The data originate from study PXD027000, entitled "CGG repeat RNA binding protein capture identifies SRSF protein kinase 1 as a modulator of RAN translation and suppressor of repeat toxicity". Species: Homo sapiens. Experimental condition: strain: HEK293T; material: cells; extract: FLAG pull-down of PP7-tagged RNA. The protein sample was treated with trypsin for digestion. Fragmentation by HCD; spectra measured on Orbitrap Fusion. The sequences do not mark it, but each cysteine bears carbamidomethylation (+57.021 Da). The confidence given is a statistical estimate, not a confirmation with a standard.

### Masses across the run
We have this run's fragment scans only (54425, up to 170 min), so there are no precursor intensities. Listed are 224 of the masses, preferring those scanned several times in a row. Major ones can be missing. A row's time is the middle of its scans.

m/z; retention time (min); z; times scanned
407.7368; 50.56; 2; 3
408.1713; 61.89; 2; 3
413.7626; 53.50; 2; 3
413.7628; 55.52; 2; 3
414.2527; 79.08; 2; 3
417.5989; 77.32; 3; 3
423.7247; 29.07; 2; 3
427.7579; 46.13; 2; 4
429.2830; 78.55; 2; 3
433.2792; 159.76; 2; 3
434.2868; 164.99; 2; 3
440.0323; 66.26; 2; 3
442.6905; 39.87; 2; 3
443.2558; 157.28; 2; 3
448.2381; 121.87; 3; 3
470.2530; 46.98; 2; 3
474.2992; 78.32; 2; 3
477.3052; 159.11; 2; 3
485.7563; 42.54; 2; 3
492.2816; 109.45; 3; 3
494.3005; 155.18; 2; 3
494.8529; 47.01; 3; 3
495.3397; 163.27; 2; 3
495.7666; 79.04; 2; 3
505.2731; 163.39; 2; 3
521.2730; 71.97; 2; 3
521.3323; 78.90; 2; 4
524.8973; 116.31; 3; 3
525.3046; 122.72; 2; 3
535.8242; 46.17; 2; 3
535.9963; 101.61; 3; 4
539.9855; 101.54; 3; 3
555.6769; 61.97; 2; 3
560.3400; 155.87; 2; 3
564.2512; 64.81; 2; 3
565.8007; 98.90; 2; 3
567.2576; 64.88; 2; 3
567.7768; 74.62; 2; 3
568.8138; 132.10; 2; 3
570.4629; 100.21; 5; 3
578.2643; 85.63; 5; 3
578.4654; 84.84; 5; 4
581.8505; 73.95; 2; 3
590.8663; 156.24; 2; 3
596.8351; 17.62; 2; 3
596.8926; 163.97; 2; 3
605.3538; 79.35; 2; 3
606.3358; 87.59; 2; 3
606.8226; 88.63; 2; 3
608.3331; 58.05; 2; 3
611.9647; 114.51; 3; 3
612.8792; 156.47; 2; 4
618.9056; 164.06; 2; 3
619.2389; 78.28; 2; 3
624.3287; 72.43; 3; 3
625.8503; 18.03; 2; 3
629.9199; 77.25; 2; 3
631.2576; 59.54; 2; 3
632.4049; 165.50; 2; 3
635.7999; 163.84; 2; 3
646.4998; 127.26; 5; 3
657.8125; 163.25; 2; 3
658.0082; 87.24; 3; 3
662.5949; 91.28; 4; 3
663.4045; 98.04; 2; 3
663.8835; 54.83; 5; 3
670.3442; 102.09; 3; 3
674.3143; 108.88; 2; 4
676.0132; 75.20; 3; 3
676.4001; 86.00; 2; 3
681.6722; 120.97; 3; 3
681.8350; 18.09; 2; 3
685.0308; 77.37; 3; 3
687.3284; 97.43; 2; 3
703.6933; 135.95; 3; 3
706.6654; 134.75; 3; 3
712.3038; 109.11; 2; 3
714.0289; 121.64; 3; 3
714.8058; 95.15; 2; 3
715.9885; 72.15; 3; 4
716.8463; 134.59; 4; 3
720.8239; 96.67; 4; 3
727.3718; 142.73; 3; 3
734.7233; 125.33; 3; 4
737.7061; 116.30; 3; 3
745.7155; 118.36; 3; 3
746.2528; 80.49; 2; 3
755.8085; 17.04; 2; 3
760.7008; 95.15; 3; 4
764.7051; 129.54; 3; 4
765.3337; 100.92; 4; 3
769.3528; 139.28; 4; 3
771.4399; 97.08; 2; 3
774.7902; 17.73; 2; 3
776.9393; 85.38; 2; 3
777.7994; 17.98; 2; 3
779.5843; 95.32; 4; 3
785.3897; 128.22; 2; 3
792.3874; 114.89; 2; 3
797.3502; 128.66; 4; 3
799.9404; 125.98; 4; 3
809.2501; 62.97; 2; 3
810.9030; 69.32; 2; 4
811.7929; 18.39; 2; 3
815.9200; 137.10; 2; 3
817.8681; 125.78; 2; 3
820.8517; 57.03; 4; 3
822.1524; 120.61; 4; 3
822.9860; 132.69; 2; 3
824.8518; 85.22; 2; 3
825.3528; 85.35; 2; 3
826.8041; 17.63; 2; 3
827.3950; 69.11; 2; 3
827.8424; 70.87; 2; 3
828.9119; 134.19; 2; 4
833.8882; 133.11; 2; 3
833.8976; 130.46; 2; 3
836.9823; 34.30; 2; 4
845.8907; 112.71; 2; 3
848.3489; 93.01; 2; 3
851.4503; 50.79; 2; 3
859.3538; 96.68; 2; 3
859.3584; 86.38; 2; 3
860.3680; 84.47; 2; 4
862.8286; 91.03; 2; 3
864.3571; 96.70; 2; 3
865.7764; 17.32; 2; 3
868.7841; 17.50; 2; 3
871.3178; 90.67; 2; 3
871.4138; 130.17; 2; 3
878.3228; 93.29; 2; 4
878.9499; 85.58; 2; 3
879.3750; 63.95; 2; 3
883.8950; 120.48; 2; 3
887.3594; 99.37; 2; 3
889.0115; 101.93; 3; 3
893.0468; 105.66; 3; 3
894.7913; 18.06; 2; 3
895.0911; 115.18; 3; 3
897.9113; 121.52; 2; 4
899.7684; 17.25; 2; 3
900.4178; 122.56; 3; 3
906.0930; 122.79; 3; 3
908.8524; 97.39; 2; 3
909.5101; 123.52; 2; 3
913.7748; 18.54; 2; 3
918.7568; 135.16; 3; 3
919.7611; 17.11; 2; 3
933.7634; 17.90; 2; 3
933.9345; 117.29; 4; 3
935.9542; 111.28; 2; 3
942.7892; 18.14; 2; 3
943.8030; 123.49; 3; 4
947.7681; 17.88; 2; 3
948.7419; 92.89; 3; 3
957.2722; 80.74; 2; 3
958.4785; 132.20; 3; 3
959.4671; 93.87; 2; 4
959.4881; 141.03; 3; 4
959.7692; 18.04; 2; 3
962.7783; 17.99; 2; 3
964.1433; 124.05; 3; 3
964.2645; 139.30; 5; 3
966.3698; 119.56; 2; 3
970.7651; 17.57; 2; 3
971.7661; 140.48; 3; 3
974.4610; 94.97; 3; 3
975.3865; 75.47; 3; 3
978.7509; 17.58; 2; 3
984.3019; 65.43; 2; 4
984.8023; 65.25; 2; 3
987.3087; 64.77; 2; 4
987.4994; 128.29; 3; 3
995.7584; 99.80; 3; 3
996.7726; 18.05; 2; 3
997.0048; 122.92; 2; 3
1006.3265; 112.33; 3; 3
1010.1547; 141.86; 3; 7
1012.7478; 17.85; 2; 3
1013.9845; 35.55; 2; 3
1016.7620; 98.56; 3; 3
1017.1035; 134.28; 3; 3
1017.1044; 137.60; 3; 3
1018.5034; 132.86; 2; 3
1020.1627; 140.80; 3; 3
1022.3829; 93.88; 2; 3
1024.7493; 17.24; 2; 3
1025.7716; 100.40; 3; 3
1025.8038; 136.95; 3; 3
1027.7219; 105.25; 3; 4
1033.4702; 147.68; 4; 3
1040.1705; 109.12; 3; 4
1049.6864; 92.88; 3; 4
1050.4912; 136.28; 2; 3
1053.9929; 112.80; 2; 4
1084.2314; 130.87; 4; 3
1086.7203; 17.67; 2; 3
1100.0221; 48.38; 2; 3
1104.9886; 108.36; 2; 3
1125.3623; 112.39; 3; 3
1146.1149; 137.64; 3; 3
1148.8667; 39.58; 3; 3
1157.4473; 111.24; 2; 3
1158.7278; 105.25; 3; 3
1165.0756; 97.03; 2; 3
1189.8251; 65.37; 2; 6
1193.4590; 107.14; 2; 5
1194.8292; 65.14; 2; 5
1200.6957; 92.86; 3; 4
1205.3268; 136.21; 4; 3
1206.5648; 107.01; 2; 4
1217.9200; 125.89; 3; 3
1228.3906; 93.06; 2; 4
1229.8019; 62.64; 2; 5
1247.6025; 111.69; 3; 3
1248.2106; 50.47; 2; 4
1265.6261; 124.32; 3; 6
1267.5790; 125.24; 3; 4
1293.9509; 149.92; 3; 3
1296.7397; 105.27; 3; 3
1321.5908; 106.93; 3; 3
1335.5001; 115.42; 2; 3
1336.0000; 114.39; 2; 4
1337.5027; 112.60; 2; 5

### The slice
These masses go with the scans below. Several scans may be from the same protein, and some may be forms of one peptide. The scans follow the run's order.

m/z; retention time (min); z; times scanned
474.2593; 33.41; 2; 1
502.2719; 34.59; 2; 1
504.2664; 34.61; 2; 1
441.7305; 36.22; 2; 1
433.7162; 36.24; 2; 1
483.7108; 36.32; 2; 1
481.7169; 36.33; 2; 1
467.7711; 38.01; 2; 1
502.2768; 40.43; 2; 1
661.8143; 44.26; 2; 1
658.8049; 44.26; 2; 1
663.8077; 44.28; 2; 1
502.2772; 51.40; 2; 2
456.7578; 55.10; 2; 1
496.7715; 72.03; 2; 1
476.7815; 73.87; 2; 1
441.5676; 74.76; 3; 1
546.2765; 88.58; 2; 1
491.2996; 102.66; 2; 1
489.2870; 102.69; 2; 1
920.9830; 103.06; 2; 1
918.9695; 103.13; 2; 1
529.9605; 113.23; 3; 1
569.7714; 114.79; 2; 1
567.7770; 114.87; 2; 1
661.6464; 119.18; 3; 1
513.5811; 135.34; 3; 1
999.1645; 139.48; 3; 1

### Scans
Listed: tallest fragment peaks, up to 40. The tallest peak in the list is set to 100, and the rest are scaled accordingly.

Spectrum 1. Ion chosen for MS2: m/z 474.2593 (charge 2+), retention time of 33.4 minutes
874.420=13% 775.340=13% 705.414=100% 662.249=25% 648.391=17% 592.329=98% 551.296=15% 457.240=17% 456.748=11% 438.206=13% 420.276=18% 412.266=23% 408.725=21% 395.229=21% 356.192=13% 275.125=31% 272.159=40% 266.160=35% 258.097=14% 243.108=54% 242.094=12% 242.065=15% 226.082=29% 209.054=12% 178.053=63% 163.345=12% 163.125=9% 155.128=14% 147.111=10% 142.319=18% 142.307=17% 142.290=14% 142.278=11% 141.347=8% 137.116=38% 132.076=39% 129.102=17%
Matched peaks: y1-H2O at 137.116, y1 at 155.128, b2-NH3 at 226.082, b2 at 243.108, y2-H2O at 266.160, b3 at 356.192, y7-NH3^2 at 408.725, y3 at 420.276, internal-GDK[Label:13C(6)15N(2)]E at 438.206, y5 at 592.329, y6 at 705.414
Candidates:
  NQIGDK[Label:13C(6)15N(2)]EK[Label:13C(6)15N(2)] (secure)

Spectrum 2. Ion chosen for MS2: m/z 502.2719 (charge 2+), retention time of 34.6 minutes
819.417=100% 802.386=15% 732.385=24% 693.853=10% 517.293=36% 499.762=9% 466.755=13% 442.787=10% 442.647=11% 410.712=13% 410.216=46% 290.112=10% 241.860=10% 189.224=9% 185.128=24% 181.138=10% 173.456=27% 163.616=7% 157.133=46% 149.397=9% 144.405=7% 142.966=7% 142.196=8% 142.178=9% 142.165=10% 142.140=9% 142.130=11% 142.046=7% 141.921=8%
Matched peaks: a2 at 157.133, y1 at 181.138, b2 at 185.128, y7^2 at 410.216, y8^2 at 466.755, y4 at 517.293, y6 at 732.385, y7-NH3 at 802.386, y7 at 819.417
Candidates:
  ALSSQHQAR[Label:13C(6)] (secure)

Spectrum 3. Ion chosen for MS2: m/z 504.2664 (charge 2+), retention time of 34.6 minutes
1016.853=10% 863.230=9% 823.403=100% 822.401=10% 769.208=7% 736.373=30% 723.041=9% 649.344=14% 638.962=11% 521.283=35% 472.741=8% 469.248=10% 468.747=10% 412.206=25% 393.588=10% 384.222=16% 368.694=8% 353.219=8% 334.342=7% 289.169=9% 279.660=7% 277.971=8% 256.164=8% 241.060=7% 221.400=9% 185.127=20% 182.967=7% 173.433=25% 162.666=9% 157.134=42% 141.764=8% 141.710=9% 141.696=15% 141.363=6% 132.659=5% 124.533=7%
Relative to scan 2, this peptide measures about 3.99 Da heavier. Recurring here: that scan's b2. Shifted by that mass, divided by the ion's charge: scan 2's y4 to 521.283, y6 to 736.373, y8^2 to 468.747.
Matched peaks: a2 at 157.134, b2 at 185.127, y2 at 256.164, y6^2 at 368.694, y3 at 384.222, b8^2 at 412.206, y8^2 at 468.747, y8^2 M+1 at 469.248, y4 at 521.283, y5 at 649.344, y6 at 736.373, b8 at 823.403
Candidates:
  ALSSQHQAR[Label:13C(6)15N(4)] (secure)

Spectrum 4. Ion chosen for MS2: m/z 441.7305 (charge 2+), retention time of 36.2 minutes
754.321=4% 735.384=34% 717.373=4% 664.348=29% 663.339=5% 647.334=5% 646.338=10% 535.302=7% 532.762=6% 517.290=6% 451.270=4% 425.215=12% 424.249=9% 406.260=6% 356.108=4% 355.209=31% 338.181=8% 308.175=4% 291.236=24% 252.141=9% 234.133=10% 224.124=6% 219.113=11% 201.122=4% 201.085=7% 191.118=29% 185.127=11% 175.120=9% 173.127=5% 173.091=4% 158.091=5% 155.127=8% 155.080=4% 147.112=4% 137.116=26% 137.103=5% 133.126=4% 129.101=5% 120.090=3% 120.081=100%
Matched peaks: Imm-F at 120.081, y1-H2O at 137.116, y1 at 155.127, internal-AE-CO at 173.091, a2 at 191.118, internal-AE at 201.085, b2 at 219.113, internal-DK[Label:13C(6)15N(2)] at 252.141, y2 at 291.236, y3 at 406.260, y4-H2O at 517.290, y4 at 535.302, y5-H2O at 646.338, y5 at 664.348, y6-H2O at 717.373, y6 at 735.384
Candidates:
  FAEEDK[Label:13C(6)15N(2)]K[Label:13C(6)15N(2)] (secure)

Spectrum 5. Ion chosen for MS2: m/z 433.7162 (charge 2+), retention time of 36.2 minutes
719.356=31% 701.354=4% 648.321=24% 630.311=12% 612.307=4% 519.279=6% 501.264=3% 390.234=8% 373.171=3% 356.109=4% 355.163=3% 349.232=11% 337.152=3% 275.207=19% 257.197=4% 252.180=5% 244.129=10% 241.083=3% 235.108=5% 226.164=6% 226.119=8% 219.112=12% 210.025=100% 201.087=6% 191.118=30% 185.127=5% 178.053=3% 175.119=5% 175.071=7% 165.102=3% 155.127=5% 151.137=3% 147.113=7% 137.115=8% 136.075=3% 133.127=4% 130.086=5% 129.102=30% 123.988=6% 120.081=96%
Compared with scan 4, this peptide measures about 16.03 Da lighter. The peaks in common include that scan's b2. Shifted by that mass: scan 4's y2 to 275.207, y3 to 390.234, y4 to 519.279, y5 to 648.321, y6 to 719.356.
Matched peaks: Imm-F at 120.081, y1-H2O at 129.102, y1-NH3 at 130.086, y1 at 147.113, a2 at 191.118, internal-AE at 201.087, b2 at 219.112, internal-DK at 244.129, y2-H2O at 257.197, y2 at 275.207, internal-EDK-H2O at 355.163, internal-EDK at 373.171, y3 at 390.234, y4-H2O at 501.264, y4 at 519.279, y5-H2O at 630.311, y5 at 648.321, y6 at 719.356
Candidates:
  FAEEDKK (secure)

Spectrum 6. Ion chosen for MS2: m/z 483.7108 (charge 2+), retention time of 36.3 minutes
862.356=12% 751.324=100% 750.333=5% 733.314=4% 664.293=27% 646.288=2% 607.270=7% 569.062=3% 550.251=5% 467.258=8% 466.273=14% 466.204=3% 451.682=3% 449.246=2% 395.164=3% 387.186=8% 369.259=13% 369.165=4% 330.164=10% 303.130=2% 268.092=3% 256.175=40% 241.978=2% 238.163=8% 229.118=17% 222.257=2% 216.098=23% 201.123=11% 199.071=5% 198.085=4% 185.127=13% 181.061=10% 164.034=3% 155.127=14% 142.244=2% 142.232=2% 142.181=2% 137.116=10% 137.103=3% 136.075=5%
Matched peaks: Imm-Y at 136.075, y1 at 185.127, b2-H2O at 198.085, b2-NH3 at 199.071, b2 at 216.098, b3 at 303.130, y3 at 387.186, y4 at 550.251, y5 at 607.270, y6-H2O at 646.288, y6 at 664.293, y7-H2O at 733.314, y7 at 751.324, y8-NH3 at 862.356
Candidates:
  SQSGGYSDR[Label:13C(6)15N(4)] (secure)

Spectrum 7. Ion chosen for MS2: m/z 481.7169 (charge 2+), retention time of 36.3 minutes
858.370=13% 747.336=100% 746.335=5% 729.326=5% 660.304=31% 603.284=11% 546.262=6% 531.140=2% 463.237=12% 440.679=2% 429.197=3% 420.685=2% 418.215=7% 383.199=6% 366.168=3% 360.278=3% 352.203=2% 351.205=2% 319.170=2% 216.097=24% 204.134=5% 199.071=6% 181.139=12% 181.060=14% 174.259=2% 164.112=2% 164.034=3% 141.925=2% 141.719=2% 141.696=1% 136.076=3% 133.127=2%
Relative to scan 6, the neutral mass is about 3.99 Da lighter. The peaks in common include scan 6's b2. Shifted by that mass: scan 6's y1 to 181.139, y3 to 383.199, y4 to 546.262, y5 to 603.284, y6 to 660.304.
Matched peaks: Imm-Y at 136.076, y1-NH3 at 164.112, y1 at 181.139, b2-NH3 at 199.071, b2 at 216.097, y3-NH3 at 366.168, y3 at 383.199, y8-H2O^2 at 429.197, y4 at 546.262, y5 at 603.284, y6 at 660.304, y7-H2O at 729.326, y7 at 747.336, y8-NH3 at 858.370
Candidates:
  SQSGGYSDR[Label:13C(6)] (secure)

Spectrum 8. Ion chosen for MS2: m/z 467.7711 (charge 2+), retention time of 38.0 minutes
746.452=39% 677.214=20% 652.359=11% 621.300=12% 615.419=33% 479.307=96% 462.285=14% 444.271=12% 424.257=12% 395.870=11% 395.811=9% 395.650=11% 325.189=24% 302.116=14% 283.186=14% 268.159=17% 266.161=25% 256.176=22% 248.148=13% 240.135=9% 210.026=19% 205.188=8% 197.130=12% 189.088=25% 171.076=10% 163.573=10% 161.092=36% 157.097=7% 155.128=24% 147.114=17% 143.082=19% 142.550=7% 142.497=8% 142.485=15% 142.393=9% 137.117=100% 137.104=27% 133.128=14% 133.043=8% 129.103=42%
Matched peaks: y1-H2O at 137.117, y1 at 155.128, a2 at 161.092, b2-H2O at 171.076, b2 at 189.088, internal-PV at 197.130, y2-NH3 at 266.161, internal-MK[Label:13C(6)15N(2)] at 268.159, y2 at 283.186, b3-H2O at 302.116, internal-PVQ at 325.189, y7^2 at 424.257, y4-NH3 at 462.285, y4 at 479.307, y5 at 615.419, b6 at 652.359, y6 at 746.452
Candidates:
  STMK[Label:13C(6)15N(2)]PVQK[Label:13C(6)15N(2)] (secure)

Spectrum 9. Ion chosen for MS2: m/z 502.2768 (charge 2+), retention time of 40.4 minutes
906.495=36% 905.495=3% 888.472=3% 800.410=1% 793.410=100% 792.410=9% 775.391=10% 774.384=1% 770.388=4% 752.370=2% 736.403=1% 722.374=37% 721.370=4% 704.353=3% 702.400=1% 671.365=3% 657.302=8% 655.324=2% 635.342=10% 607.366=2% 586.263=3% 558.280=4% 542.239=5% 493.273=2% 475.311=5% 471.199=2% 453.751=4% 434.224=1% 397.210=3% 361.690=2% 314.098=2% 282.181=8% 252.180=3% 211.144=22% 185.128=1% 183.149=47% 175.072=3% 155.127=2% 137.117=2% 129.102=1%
Matched peaks: a2 at 183.149, y1 at 185.128, b2 at 211.144, y2 at 282.181, b6^2 at 361.690, y6^2 at 397.210, y7^2 at 453.751, b4 at 475.311, precursor-H2O^2 at 493.273, b6 at 722.374, y6 at 793.410, y7 at 906.495
Candidates:
  PIQK[Label:13C(6)15N(2)]SCPR[Label:13C(6)15N(4)] (uncertain)
  IPQK[Label:13C(6)15N(2)]SCPR[Label:13C(6)15N(4)] (outside chance)

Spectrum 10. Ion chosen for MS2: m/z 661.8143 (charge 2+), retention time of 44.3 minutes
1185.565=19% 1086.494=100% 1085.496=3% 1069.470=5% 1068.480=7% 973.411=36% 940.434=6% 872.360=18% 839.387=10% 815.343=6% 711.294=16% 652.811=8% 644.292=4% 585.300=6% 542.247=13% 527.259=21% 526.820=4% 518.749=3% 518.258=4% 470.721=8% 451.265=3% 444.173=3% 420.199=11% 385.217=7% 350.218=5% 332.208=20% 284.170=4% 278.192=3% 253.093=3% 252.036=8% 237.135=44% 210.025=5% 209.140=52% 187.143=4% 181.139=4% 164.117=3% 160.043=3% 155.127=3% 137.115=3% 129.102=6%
Matched peaks: y1 at 181.139, a2 at 209.140, b2 at 237.135, b3-H2O at 332.208, b3 at 350.218, b4 at 451.265, y4 at 542.247, precursor-H2O^2 at 652.811, y7 at 815.343, y8 at 872.360, y9 at 973.411, y10-H2O at 1068.480, y10-NH3 at 1069.470, y10 at 1086.494, y11 at 1185.565
Candidates:
  HVLTGSADNSCR[Label:13C(6)] (secure)

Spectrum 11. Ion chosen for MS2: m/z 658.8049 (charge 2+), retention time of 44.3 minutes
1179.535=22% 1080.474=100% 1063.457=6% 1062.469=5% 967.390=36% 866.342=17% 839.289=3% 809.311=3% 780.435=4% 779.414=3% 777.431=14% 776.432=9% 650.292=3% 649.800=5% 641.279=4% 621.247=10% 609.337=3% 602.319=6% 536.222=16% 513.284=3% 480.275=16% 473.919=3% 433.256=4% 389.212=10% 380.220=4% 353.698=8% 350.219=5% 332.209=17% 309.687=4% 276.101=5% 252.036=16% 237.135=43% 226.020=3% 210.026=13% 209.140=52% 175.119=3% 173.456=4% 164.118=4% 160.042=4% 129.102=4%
Compared with scan 10, the neutral mass is about 6.02 Da lighter. Recurring here: scan 10's b2 and b3. Shifted by that mass: scan 10's y1 to 175.119, y4 to 536.222, y8 to 866.342, y9 to 967.390, y10 to 1080.474.
Matched peaks: y1 at 175.119, a2 at 209.140, b2 at 237.135, b3-H2O at 332.209, b3 at 350.219, b4-H2O at 433.256, y4 at 536.222, precursor-H2O^2 at 649.800, precursor-NH3^2 at 650.292, y8 at 866.342, y9 at 967.390, y10-H2O at 1062.469, y10-NH3 at 1063.457, y10 at 1080.474, y11 at 1179.535
Candidates:
  HVLTGSADNSCR (secure)

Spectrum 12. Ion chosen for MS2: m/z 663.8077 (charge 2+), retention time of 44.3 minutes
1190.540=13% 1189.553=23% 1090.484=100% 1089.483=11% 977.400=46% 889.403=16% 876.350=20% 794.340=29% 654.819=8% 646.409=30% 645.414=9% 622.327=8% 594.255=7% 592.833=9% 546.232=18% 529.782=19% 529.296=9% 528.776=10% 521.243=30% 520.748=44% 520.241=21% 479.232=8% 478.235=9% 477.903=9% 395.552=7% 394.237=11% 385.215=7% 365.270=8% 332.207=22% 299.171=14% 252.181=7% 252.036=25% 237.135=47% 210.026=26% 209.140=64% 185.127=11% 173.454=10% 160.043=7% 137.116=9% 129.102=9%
Against scan 11, the neutral mass is about 10.01 Da heavier. Recurring here: scan 11's b2. Moved by the same mass: that scan's y1 to 185.127, y4 to 546.232, y8 to 876.350, y9 to 977.400, y10 to 1090.484.
Matched peaks: y1 at 185.127, a2 at 209.140, b2 at 237.135, b3-H2O at 332.207, y4 at 546.232, y8 at 876.350, y9 at 977.400, y10 at 1090.484, y11 at 1189.553
Candidates:
  HVLTGSADNSCR[Label:13C(6)15N(4)] (secure)

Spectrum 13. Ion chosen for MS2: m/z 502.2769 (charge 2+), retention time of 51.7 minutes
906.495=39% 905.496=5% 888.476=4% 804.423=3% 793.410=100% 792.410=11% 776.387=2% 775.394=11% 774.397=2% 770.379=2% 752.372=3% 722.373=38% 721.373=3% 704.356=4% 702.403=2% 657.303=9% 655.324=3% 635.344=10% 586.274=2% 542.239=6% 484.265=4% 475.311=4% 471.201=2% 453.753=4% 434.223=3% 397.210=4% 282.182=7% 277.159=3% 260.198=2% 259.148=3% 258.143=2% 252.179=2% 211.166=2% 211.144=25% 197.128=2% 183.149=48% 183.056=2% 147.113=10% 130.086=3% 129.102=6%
Matched peaks: -
Candidates: no peptide assigned

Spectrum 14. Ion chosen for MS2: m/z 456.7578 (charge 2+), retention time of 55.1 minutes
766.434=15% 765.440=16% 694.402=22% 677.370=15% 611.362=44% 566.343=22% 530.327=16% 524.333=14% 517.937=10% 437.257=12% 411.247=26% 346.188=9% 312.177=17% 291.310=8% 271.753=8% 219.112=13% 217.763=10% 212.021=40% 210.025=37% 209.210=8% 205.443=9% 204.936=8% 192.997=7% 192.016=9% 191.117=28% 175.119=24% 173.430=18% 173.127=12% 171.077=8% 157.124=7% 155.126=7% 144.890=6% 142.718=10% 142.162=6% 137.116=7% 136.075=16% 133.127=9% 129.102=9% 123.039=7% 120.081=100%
Matched peaks: Imm-F at 120.081, y1-H2O at 133.127, a2 at 191.117, b2 at 219.112, y5 at 566.343, y6-NH3 at 677.370, y6 at 694.402, y7 at 765.440
Candidates:
  FAQSTNLK[Label:2H(4)] (favoured)

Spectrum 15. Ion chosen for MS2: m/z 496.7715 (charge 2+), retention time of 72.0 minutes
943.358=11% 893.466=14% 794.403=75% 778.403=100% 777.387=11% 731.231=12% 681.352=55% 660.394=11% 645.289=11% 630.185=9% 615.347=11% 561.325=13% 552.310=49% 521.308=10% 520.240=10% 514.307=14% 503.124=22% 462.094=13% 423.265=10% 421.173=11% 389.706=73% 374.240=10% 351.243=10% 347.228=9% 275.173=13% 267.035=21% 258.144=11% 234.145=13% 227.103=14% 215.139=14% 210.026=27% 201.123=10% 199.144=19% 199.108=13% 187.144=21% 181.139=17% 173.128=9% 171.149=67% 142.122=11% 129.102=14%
Matched peaks: y1 at 181.139, a2 at 187.144, internal-TP at 199.108, b2 at 215.139, internal-PE at 227.103, y6^2 at 389.706, y3 at 423.265, y4 at 552.310, y5 at 681.352, y6 at 778.403
Candidates:
  LTPEEIER[Label:13C(6)] (secure)

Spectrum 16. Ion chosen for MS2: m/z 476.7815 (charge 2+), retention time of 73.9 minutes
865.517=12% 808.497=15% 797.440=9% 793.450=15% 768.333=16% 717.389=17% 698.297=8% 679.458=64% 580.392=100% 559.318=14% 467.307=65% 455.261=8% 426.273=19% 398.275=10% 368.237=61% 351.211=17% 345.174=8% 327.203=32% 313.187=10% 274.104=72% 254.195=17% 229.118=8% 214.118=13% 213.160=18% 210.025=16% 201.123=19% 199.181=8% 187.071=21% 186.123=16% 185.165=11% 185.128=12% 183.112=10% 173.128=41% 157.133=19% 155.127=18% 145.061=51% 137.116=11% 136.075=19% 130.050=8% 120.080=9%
Matched peaks: y1-H2O at 137.116, b2 at 145.061, y1 at 155.127, internal-VL-CO at 185.165, internal-VN-CO at 186.123, internal-GE at 187.071, internal-EV-CO at 201.123, internal-VL at 213.160, internal-VN at 214.118, internal-EV at 229.118, y2 at 254.195, b3 at 274.104, internal-VNV at 313.187, internal-LVN at 327.203, y3-NH3 at 351.211, y3 at 368.237, internal-VLVN at 426.273, y4 at 467.307, y5 at 580.392, y6 at 679.458, y7 at 808.497, y8 at 865.517
Candidates:
  SGEVLVNVK[Label:13C(6)15N(2)] (secure)

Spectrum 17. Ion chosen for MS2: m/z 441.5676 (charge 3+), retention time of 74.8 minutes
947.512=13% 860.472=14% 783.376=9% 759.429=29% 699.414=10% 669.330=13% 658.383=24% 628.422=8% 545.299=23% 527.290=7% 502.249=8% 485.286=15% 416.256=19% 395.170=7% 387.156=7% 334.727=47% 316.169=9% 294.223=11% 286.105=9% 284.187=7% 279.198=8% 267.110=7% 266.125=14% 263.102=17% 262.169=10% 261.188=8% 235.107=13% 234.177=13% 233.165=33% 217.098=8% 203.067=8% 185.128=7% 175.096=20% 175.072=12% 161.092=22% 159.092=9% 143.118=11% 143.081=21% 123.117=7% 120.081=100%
Matched peaks: Imm-F at 120.081, internal-DS-CO at 175.072, internal-DS at 203.067, a2 at 233.165, internal-FD-CO at 235.107, y2-H2O at 261.188, y2-NH3 at 262.169, internal-FD at 263.102, internal-HQ at 266.125, internal-EH at 267.110, y2 at 279.198, internal-EHQ at 395.170, y3 at 416.256, y4-H2O at 527.290, y4 at 545.299, y5 at 658.383, y6 at 759.429, y7 at 860.472, y8 at 947.512
Candidates:
  LFDSTTLEHQK[Label:2H(4)] (secure)

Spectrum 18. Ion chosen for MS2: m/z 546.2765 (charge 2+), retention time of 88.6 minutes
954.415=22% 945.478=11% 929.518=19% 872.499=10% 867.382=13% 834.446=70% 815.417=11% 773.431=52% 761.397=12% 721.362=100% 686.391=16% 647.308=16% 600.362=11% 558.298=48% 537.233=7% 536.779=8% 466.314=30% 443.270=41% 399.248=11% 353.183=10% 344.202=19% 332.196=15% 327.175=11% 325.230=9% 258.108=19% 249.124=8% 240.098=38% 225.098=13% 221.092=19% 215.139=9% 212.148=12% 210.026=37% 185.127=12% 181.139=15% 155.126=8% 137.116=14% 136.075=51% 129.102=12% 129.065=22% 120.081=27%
Matched peaks: Imm-Y at 136.075, y1 at 181.139, b2-H2O at 240.098, b2 at 258.108, y2-NH3 at 327.175, y2 at 344.202, b3-H2O at 353.183, y3 at 443.270, y4 at 558.298, y5 at 721.362, y6 at 834.446, y7-NH3 at 945.478
Candidates:
  EQIYDVYR[Label:13C(6)] (secure)

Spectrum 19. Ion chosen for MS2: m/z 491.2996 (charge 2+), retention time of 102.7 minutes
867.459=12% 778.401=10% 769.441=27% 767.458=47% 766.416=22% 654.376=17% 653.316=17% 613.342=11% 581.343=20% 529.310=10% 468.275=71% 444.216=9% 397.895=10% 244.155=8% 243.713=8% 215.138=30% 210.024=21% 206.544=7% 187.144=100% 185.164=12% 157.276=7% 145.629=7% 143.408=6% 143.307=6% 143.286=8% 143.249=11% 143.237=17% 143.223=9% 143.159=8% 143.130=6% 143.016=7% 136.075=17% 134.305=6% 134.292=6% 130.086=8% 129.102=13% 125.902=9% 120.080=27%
Matched peaks: Imm-Y at 136.075, a2 at 187.144, b2 at 215.138, y4 at 468.275, y6 at 654.376, y7 at 767.458
Candidates:
  TLLSVPGYK[Label:2H(4)] (uncertain)

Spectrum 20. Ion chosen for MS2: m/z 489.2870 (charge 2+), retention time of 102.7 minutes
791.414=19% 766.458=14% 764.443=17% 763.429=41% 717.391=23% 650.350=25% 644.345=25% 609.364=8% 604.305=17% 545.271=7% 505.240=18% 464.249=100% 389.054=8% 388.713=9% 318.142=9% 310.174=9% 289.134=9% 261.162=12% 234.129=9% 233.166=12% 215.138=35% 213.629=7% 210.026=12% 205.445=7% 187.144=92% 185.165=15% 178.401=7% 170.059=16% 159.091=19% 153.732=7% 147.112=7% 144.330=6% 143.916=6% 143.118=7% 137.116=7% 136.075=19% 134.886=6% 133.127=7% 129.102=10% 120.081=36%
Matched peaks: y1-H2O at 129.102, Imm-Y at 136.075, y1 at 147.112, a2 at 187.144, b2 at 215.138, y2 at 310.174, internal-PGY at 318.142, y4 at 464.249, y6 at 650.350, y7 at 763.429
Candidates:
  TLLSVPGYK (secure)

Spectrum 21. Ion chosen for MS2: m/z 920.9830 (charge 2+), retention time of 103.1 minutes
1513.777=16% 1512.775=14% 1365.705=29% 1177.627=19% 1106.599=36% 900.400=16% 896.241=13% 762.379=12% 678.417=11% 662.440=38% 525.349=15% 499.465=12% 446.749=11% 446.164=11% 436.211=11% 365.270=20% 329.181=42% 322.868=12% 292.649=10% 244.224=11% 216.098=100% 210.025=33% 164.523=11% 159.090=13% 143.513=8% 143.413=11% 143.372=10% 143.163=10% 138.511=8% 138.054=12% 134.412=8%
Matched peaks: b2 at 216.098, b3 at 329.181, y3 at 365.270, y6 at 662.440, y10 at 1106.599, y11 at 1177.627, y13 at 1365.705, y14 at 1512.775, y14 M+1 at 1513.777
Candidates:
  SQIFSTASDNQPTVTIK[Label:2H(4)] (probable)

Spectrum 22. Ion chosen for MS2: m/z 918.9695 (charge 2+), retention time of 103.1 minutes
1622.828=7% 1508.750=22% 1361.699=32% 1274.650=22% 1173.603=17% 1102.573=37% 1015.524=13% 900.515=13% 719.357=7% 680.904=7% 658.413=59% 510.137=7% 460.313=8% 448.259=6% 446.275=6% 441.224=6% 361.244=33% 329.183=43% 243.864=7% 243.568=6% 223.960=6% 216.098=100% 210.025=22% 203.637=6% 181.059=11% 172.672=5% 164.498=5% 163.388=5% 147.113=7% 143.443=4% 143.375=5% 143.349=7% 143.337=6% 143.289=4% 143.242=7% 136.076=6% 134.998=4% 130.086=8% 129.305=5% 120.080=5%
Relative to scan 21, this peptide measures about 4.03 Da lighter. The peaks in common include scan 21's b2 and b3. Shifted by that mass: that scan's y3 to 361.244, y6 to 658.413, y10 to 1102.573, y11 to 1173.603, y13 to 1361.699.
Matched peaks: Imm-F at 120.080, y1-NH3 at 130.086, y1 at 147.113, b2 at 216.098, b3 at 329.183, y3 at 361.244, y4 at 460.313, y6 at 658.413, y8 at 900.515, y10 at 1102.573, y11 at 1173.603, y12 at 1274.650, y13 at 1361.699, y14 at 1508.750
Candidates:
  SQIFSTASDNQPTVTIK (secure)

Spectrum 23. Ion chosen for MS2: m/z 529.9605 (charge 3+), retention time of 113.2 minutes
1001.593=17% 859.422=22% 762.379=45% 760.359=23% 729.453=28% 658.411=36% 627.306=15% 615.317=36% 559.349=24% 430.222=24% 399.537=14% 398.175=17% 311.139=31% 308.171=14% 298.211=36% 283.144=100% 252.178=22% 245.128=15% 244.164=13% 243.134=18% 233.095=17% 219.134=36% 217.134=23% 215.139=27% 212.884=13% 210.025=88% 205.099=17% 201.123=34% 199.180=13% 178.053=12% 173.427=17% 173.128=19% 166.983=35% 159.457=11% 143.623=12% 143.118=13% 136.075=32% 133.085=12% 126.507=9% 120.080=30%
Matched peaks: a2 at 215.139, b2 at 243.134, y2 at 252.178, internal-AVH at 308.171, y5 at 559.349, b6-H2O at 627.306, y6 at 658.411, y7 at 729.453, b7 at 760.359, b8 at 859.422
Candidates:
  IETMLGDVAVAVHPK[Label:13C(6)15N(2)] (uncertain)

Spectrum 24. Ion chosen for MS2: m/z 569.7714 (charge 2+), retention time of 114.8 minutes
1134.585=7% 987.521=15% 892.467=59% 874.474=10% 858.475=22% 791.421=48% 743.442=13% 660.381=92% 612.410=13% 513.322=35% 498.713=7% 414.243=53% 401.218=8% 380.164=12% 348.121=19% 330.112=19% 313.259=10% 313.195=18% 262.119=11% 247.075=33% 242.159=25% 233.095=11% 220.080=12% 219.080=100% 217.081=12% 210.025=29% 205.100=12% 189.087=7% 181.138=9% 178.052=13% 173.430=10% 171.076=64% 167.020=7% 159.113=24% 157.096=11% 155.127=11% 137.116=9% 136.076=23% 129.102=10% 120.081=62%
Matched peaks: Imm-F at 120.081, y1-H2O at 137.116, y1 at 155.127, internal-MT-CO at 205.100, a2 at 219.080, internal-MT at 233.095, y2 at 242.159, b2 at 247.075, y3 at 313.195, b3-H2O at 330.112, b3 at 348.121, internal-TMF at 380.164, y4 at 414.243, y6 at 660.381, y7 at 791.421, y8 at 892.467
Candidates:
  DMTMFVTASK[Label:13C(6)15N(2)] (secure)

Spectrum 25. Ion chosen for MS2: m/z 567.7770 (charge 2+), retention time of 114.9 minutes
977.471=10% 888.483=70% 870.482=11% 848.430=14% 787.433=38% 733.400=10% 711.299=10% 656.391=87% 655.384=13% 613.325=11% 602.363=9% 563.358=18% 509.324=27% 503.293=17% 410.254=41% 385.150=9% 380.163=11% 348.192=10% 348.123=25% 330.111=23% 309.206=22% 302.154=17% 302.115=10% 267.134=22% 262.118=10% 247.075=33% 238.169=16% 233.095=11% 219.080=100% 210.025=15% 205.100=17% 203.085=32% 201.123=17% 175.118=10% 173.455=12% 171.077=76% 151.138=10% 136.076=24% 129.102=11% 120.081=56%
Against scan 24, the neutral mass is about 3.99 Da lighter. The peaks in common include that scan's b2 and b3. Shifted by that mass: that scan's y1 to 151.138, y2 to 238.169, y3 to 309.206, y4 to 410.254, y6 to 656.391.
Matched peaks: Imm-F at 120.081, y1 at 151.138, internal-VT at 201.123, internal-MT-CO at 205.100, a2 at 219.080, internal-MT at 233.095, y2 at 238.169, b2 at 247.075, y3 at 309.206, b3-H2O at 330.111, b3 at 348.123, internal-FVT at 348.192, internal-TMF at 380.163, y4 at 410.254, y5 at 509.324, y6 at 656.391, y7 at 787.433, y8 at 888.483
Candidates:
  DMTMFVTASK[Label:2H(4)] (secure)

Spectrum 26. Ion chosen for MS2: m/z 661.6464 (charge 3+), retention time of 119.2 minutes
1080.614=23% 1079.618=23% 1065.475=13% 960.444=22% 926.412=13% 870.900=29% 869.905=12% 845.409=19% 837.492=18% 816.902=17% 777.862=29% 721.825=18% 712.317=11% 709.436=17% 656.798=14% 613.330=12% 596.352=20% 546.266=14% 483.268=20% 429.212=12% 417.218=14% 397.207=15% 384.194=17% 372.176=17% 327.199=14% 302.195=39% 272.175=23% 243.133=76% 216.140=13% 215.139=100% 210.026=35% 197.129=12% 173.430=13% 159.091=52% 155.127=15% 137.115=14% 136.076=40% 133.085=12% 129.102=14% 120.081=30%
Matched peaks: Imm-F at 120.081, y1-H2O at 137.115, y1 at 155.127, Imm-W at 159.091, a2 at 215.139, a2 M+1 at 216.140, b2 at 243.133, y2 at 302.195, y3 at 417.218, b3 at 429.212, y4 at 546.266, y11^2 at 656.798, y12-H2O^2 at 712.317, y13^2 at 777.862, y7 at 845.409, y14^2 at 870.900, y15-H2O^2 at 926.412, y8 at 960.444
Candidates:
  IEWLESHQDADIEDFK[Label:13C(6)15N(2)] (secure)

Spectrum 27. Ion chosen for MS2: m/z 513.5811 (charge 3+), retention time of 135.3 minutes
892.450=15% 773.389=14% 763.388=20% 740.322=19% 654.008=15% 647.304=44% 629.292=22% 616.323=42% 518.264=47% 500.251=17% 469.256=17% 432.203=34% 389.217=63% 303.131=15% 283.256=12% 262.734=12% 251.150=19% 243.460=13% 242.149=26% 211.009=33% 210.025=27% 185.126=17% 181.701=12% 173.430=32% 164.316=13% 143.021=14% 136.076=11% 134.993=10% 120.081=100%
Matched peaks: Imm-F at 120.081, y1 at 185.126, y2 at 242.149, internal-HL at 251.150, y3 at 389.217, b3 at 432.203, internal-FHLA at 469.256, y4-H2O at 500.251, y4 at 518.264, b5 at 616.323, y5-H2O at 629.292, y5 at 647.304, b6 at 763.388, b7 at 892.450
Candidates:
  FFHLAFEEEFGR[Label:13C(6)15N(4)] (secure)

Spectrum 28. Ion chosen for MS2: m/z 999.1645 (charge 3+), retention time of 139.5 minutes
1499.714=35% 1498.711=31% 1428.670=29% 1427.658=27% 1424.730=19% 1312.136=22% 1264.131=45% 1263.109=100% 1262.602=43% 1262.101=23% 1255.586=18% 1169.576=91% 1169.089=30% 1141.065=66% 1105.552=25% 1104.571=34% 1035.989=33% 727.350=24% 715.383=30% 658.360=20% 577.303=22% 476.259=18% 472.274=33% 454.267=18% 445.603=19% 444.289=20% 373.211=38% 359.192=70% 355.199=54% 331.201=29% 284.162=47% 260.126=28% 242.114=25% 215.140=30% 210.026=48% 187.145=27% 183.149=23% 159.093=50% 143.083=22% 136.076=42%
Matched peaks: Imm-Y at 136.076, Imm-W at 159.093, a2 at 187.145, b2 at 215.140, internal-TSA-H2O at 242.114, internal-TSA at 260.126, b3-H2O at 284.162, b4-H2O at 355.199, internal-TSAV at 359.192, b4 at 373.211, b5-H2O at 454.267, b5 at 472.274, y4 at 476.259, b6 at 658.360, b7 at 715.383, y19^2 at 1035.989, y21^2 at 1141.065, y22^2 at 1169.576, y23^2 at 1262.602, y23^2 M+1 at 1263.109, y24^2 at 1312.136, y13 at 1427.658, y13 M+1 at 1428.670, y14 at 1498.711, y14 M+1 at 1499.714
Candidates:
  ITSAVWGPLGECIIAGHESGELNQYSAK[Label:13C(6)15N(2)] (probable)

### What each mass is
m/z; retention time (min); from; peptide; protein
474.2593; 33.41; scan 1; NQIGDK[Label:13C(6)15N(2)]EK[Label:13C(6)15N(2)]; HSPA5
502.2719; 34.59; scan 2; ALSSQHQAR[Label:13C(6)]; HSPA5
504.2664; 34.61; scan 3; ALSSQHQAR[Label:13C(6)15N(4)]; HSPA5
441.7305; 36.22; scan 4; FAEEDK[Label:13C(6)15N(2)]K[Label:13C(6)15N(2)]; HSPA5
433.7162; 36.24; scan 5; FAEEDKK; HSPA5
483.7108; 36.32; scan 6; SQSGGYSDR[Label:13C(6)15N(4)]; CIRBP
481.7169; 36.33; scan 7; SQSGGYSDR[Label:13C(6)]; CIRBP
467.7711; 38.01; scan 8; STMK[Label:13C(6)15N(2)]PVQK[Label:13C(6)15N(2)]; HSPA5
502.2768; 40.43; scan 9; PIQK[Label:13C(6)15N(2)]SCPR[Label:13C(6)15N(4)] (only a guess); -
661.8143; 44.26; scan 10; HVLTGSADNSCR[Label:13C(6)]; EIF3I
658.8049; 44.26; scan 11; HVLTGSADNSCR; EIF3I
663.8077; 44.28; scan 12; HVLTGSADNSCR[Label:13C(6)15N(4)]; EIF3I
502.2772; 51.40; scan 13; unassigned; -
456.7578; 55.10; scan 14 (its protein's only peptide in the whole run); FAQSTNLK[Label:2H(4)] (uncertain); YY1 (or a close relative), if the peptide is right (rests on one peptide)
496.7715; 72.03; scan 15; LTPEEIER[Label:13C(6)]; HSPA5 (or a close relative)
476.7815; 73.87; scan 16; SGEVLVNVK[Label:13C(6)15N(2)]; EIF3I
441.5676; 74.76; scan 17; LFDSTTLEHQK[Label:2H(4)]; EIF3I
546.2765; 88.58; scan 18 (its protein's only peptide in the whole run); EQIYDVYR[Label:13C(6)]; EIF4A3 (rests on one peptide)
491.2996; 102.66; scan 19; TLLSVPGYK[Label:2H(4)] (only a guess); VARS1, if the peptide is right
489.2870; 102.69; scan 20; TLLSVPGYK; VARS1
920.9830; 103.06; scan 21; SQIFSTASDNQPTVTIK[Label:2H(4)]; HSPA5
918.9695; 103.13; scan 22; SQIFSTASDNQPTVTIK; HSPA5
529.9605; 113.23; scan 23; IETMLGDVAVAVHPK[Label:13C(6)15N(2)] (uncertain); VARS1, if the peptide is right
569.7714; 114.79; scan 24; DMTMFVTASK[Label:13C(6)15N(2)]; EIF3I
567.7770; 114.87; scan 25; DMTMFVTASK[Label:2H(4)]; EIF3I
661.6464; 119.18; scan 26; IEWLESHQDADIEDFK[Label:13C(6)15N(2)]; HSPA5
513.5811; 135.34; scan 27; FFHLAFEEEFGR[Label:13C(6)15N(4)]; EIF3I
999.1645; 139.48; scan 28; ITSAVWGPLGECIIAGHESGELNQYSAK[Label:13C(6)15N(2)]; EIF3I

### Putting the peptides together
- Scans 1, 2, 3, 4, 5, 8, 15, 21, 22 and 26: 7 peptides of Endoplasmic reticulum chaperone BiP (HSPA5, P11021). These scans cover residues 298-306, 337-344, 448-464, 533-540, 548-554, 574-581 and 602-617 of its 654 residues. 1 of the peptides could also come from a close relative.
- Scans 10, 11, 12, 16, 17, 24, 25, 27 and 28: 6 peptides of Eukaryotic translation initiation factor 3 subunit I (EIF3I, Q13347). These scans cover residues 66-77, 149-185, 199-208, 214-224 and 269-280 of its 325 residues.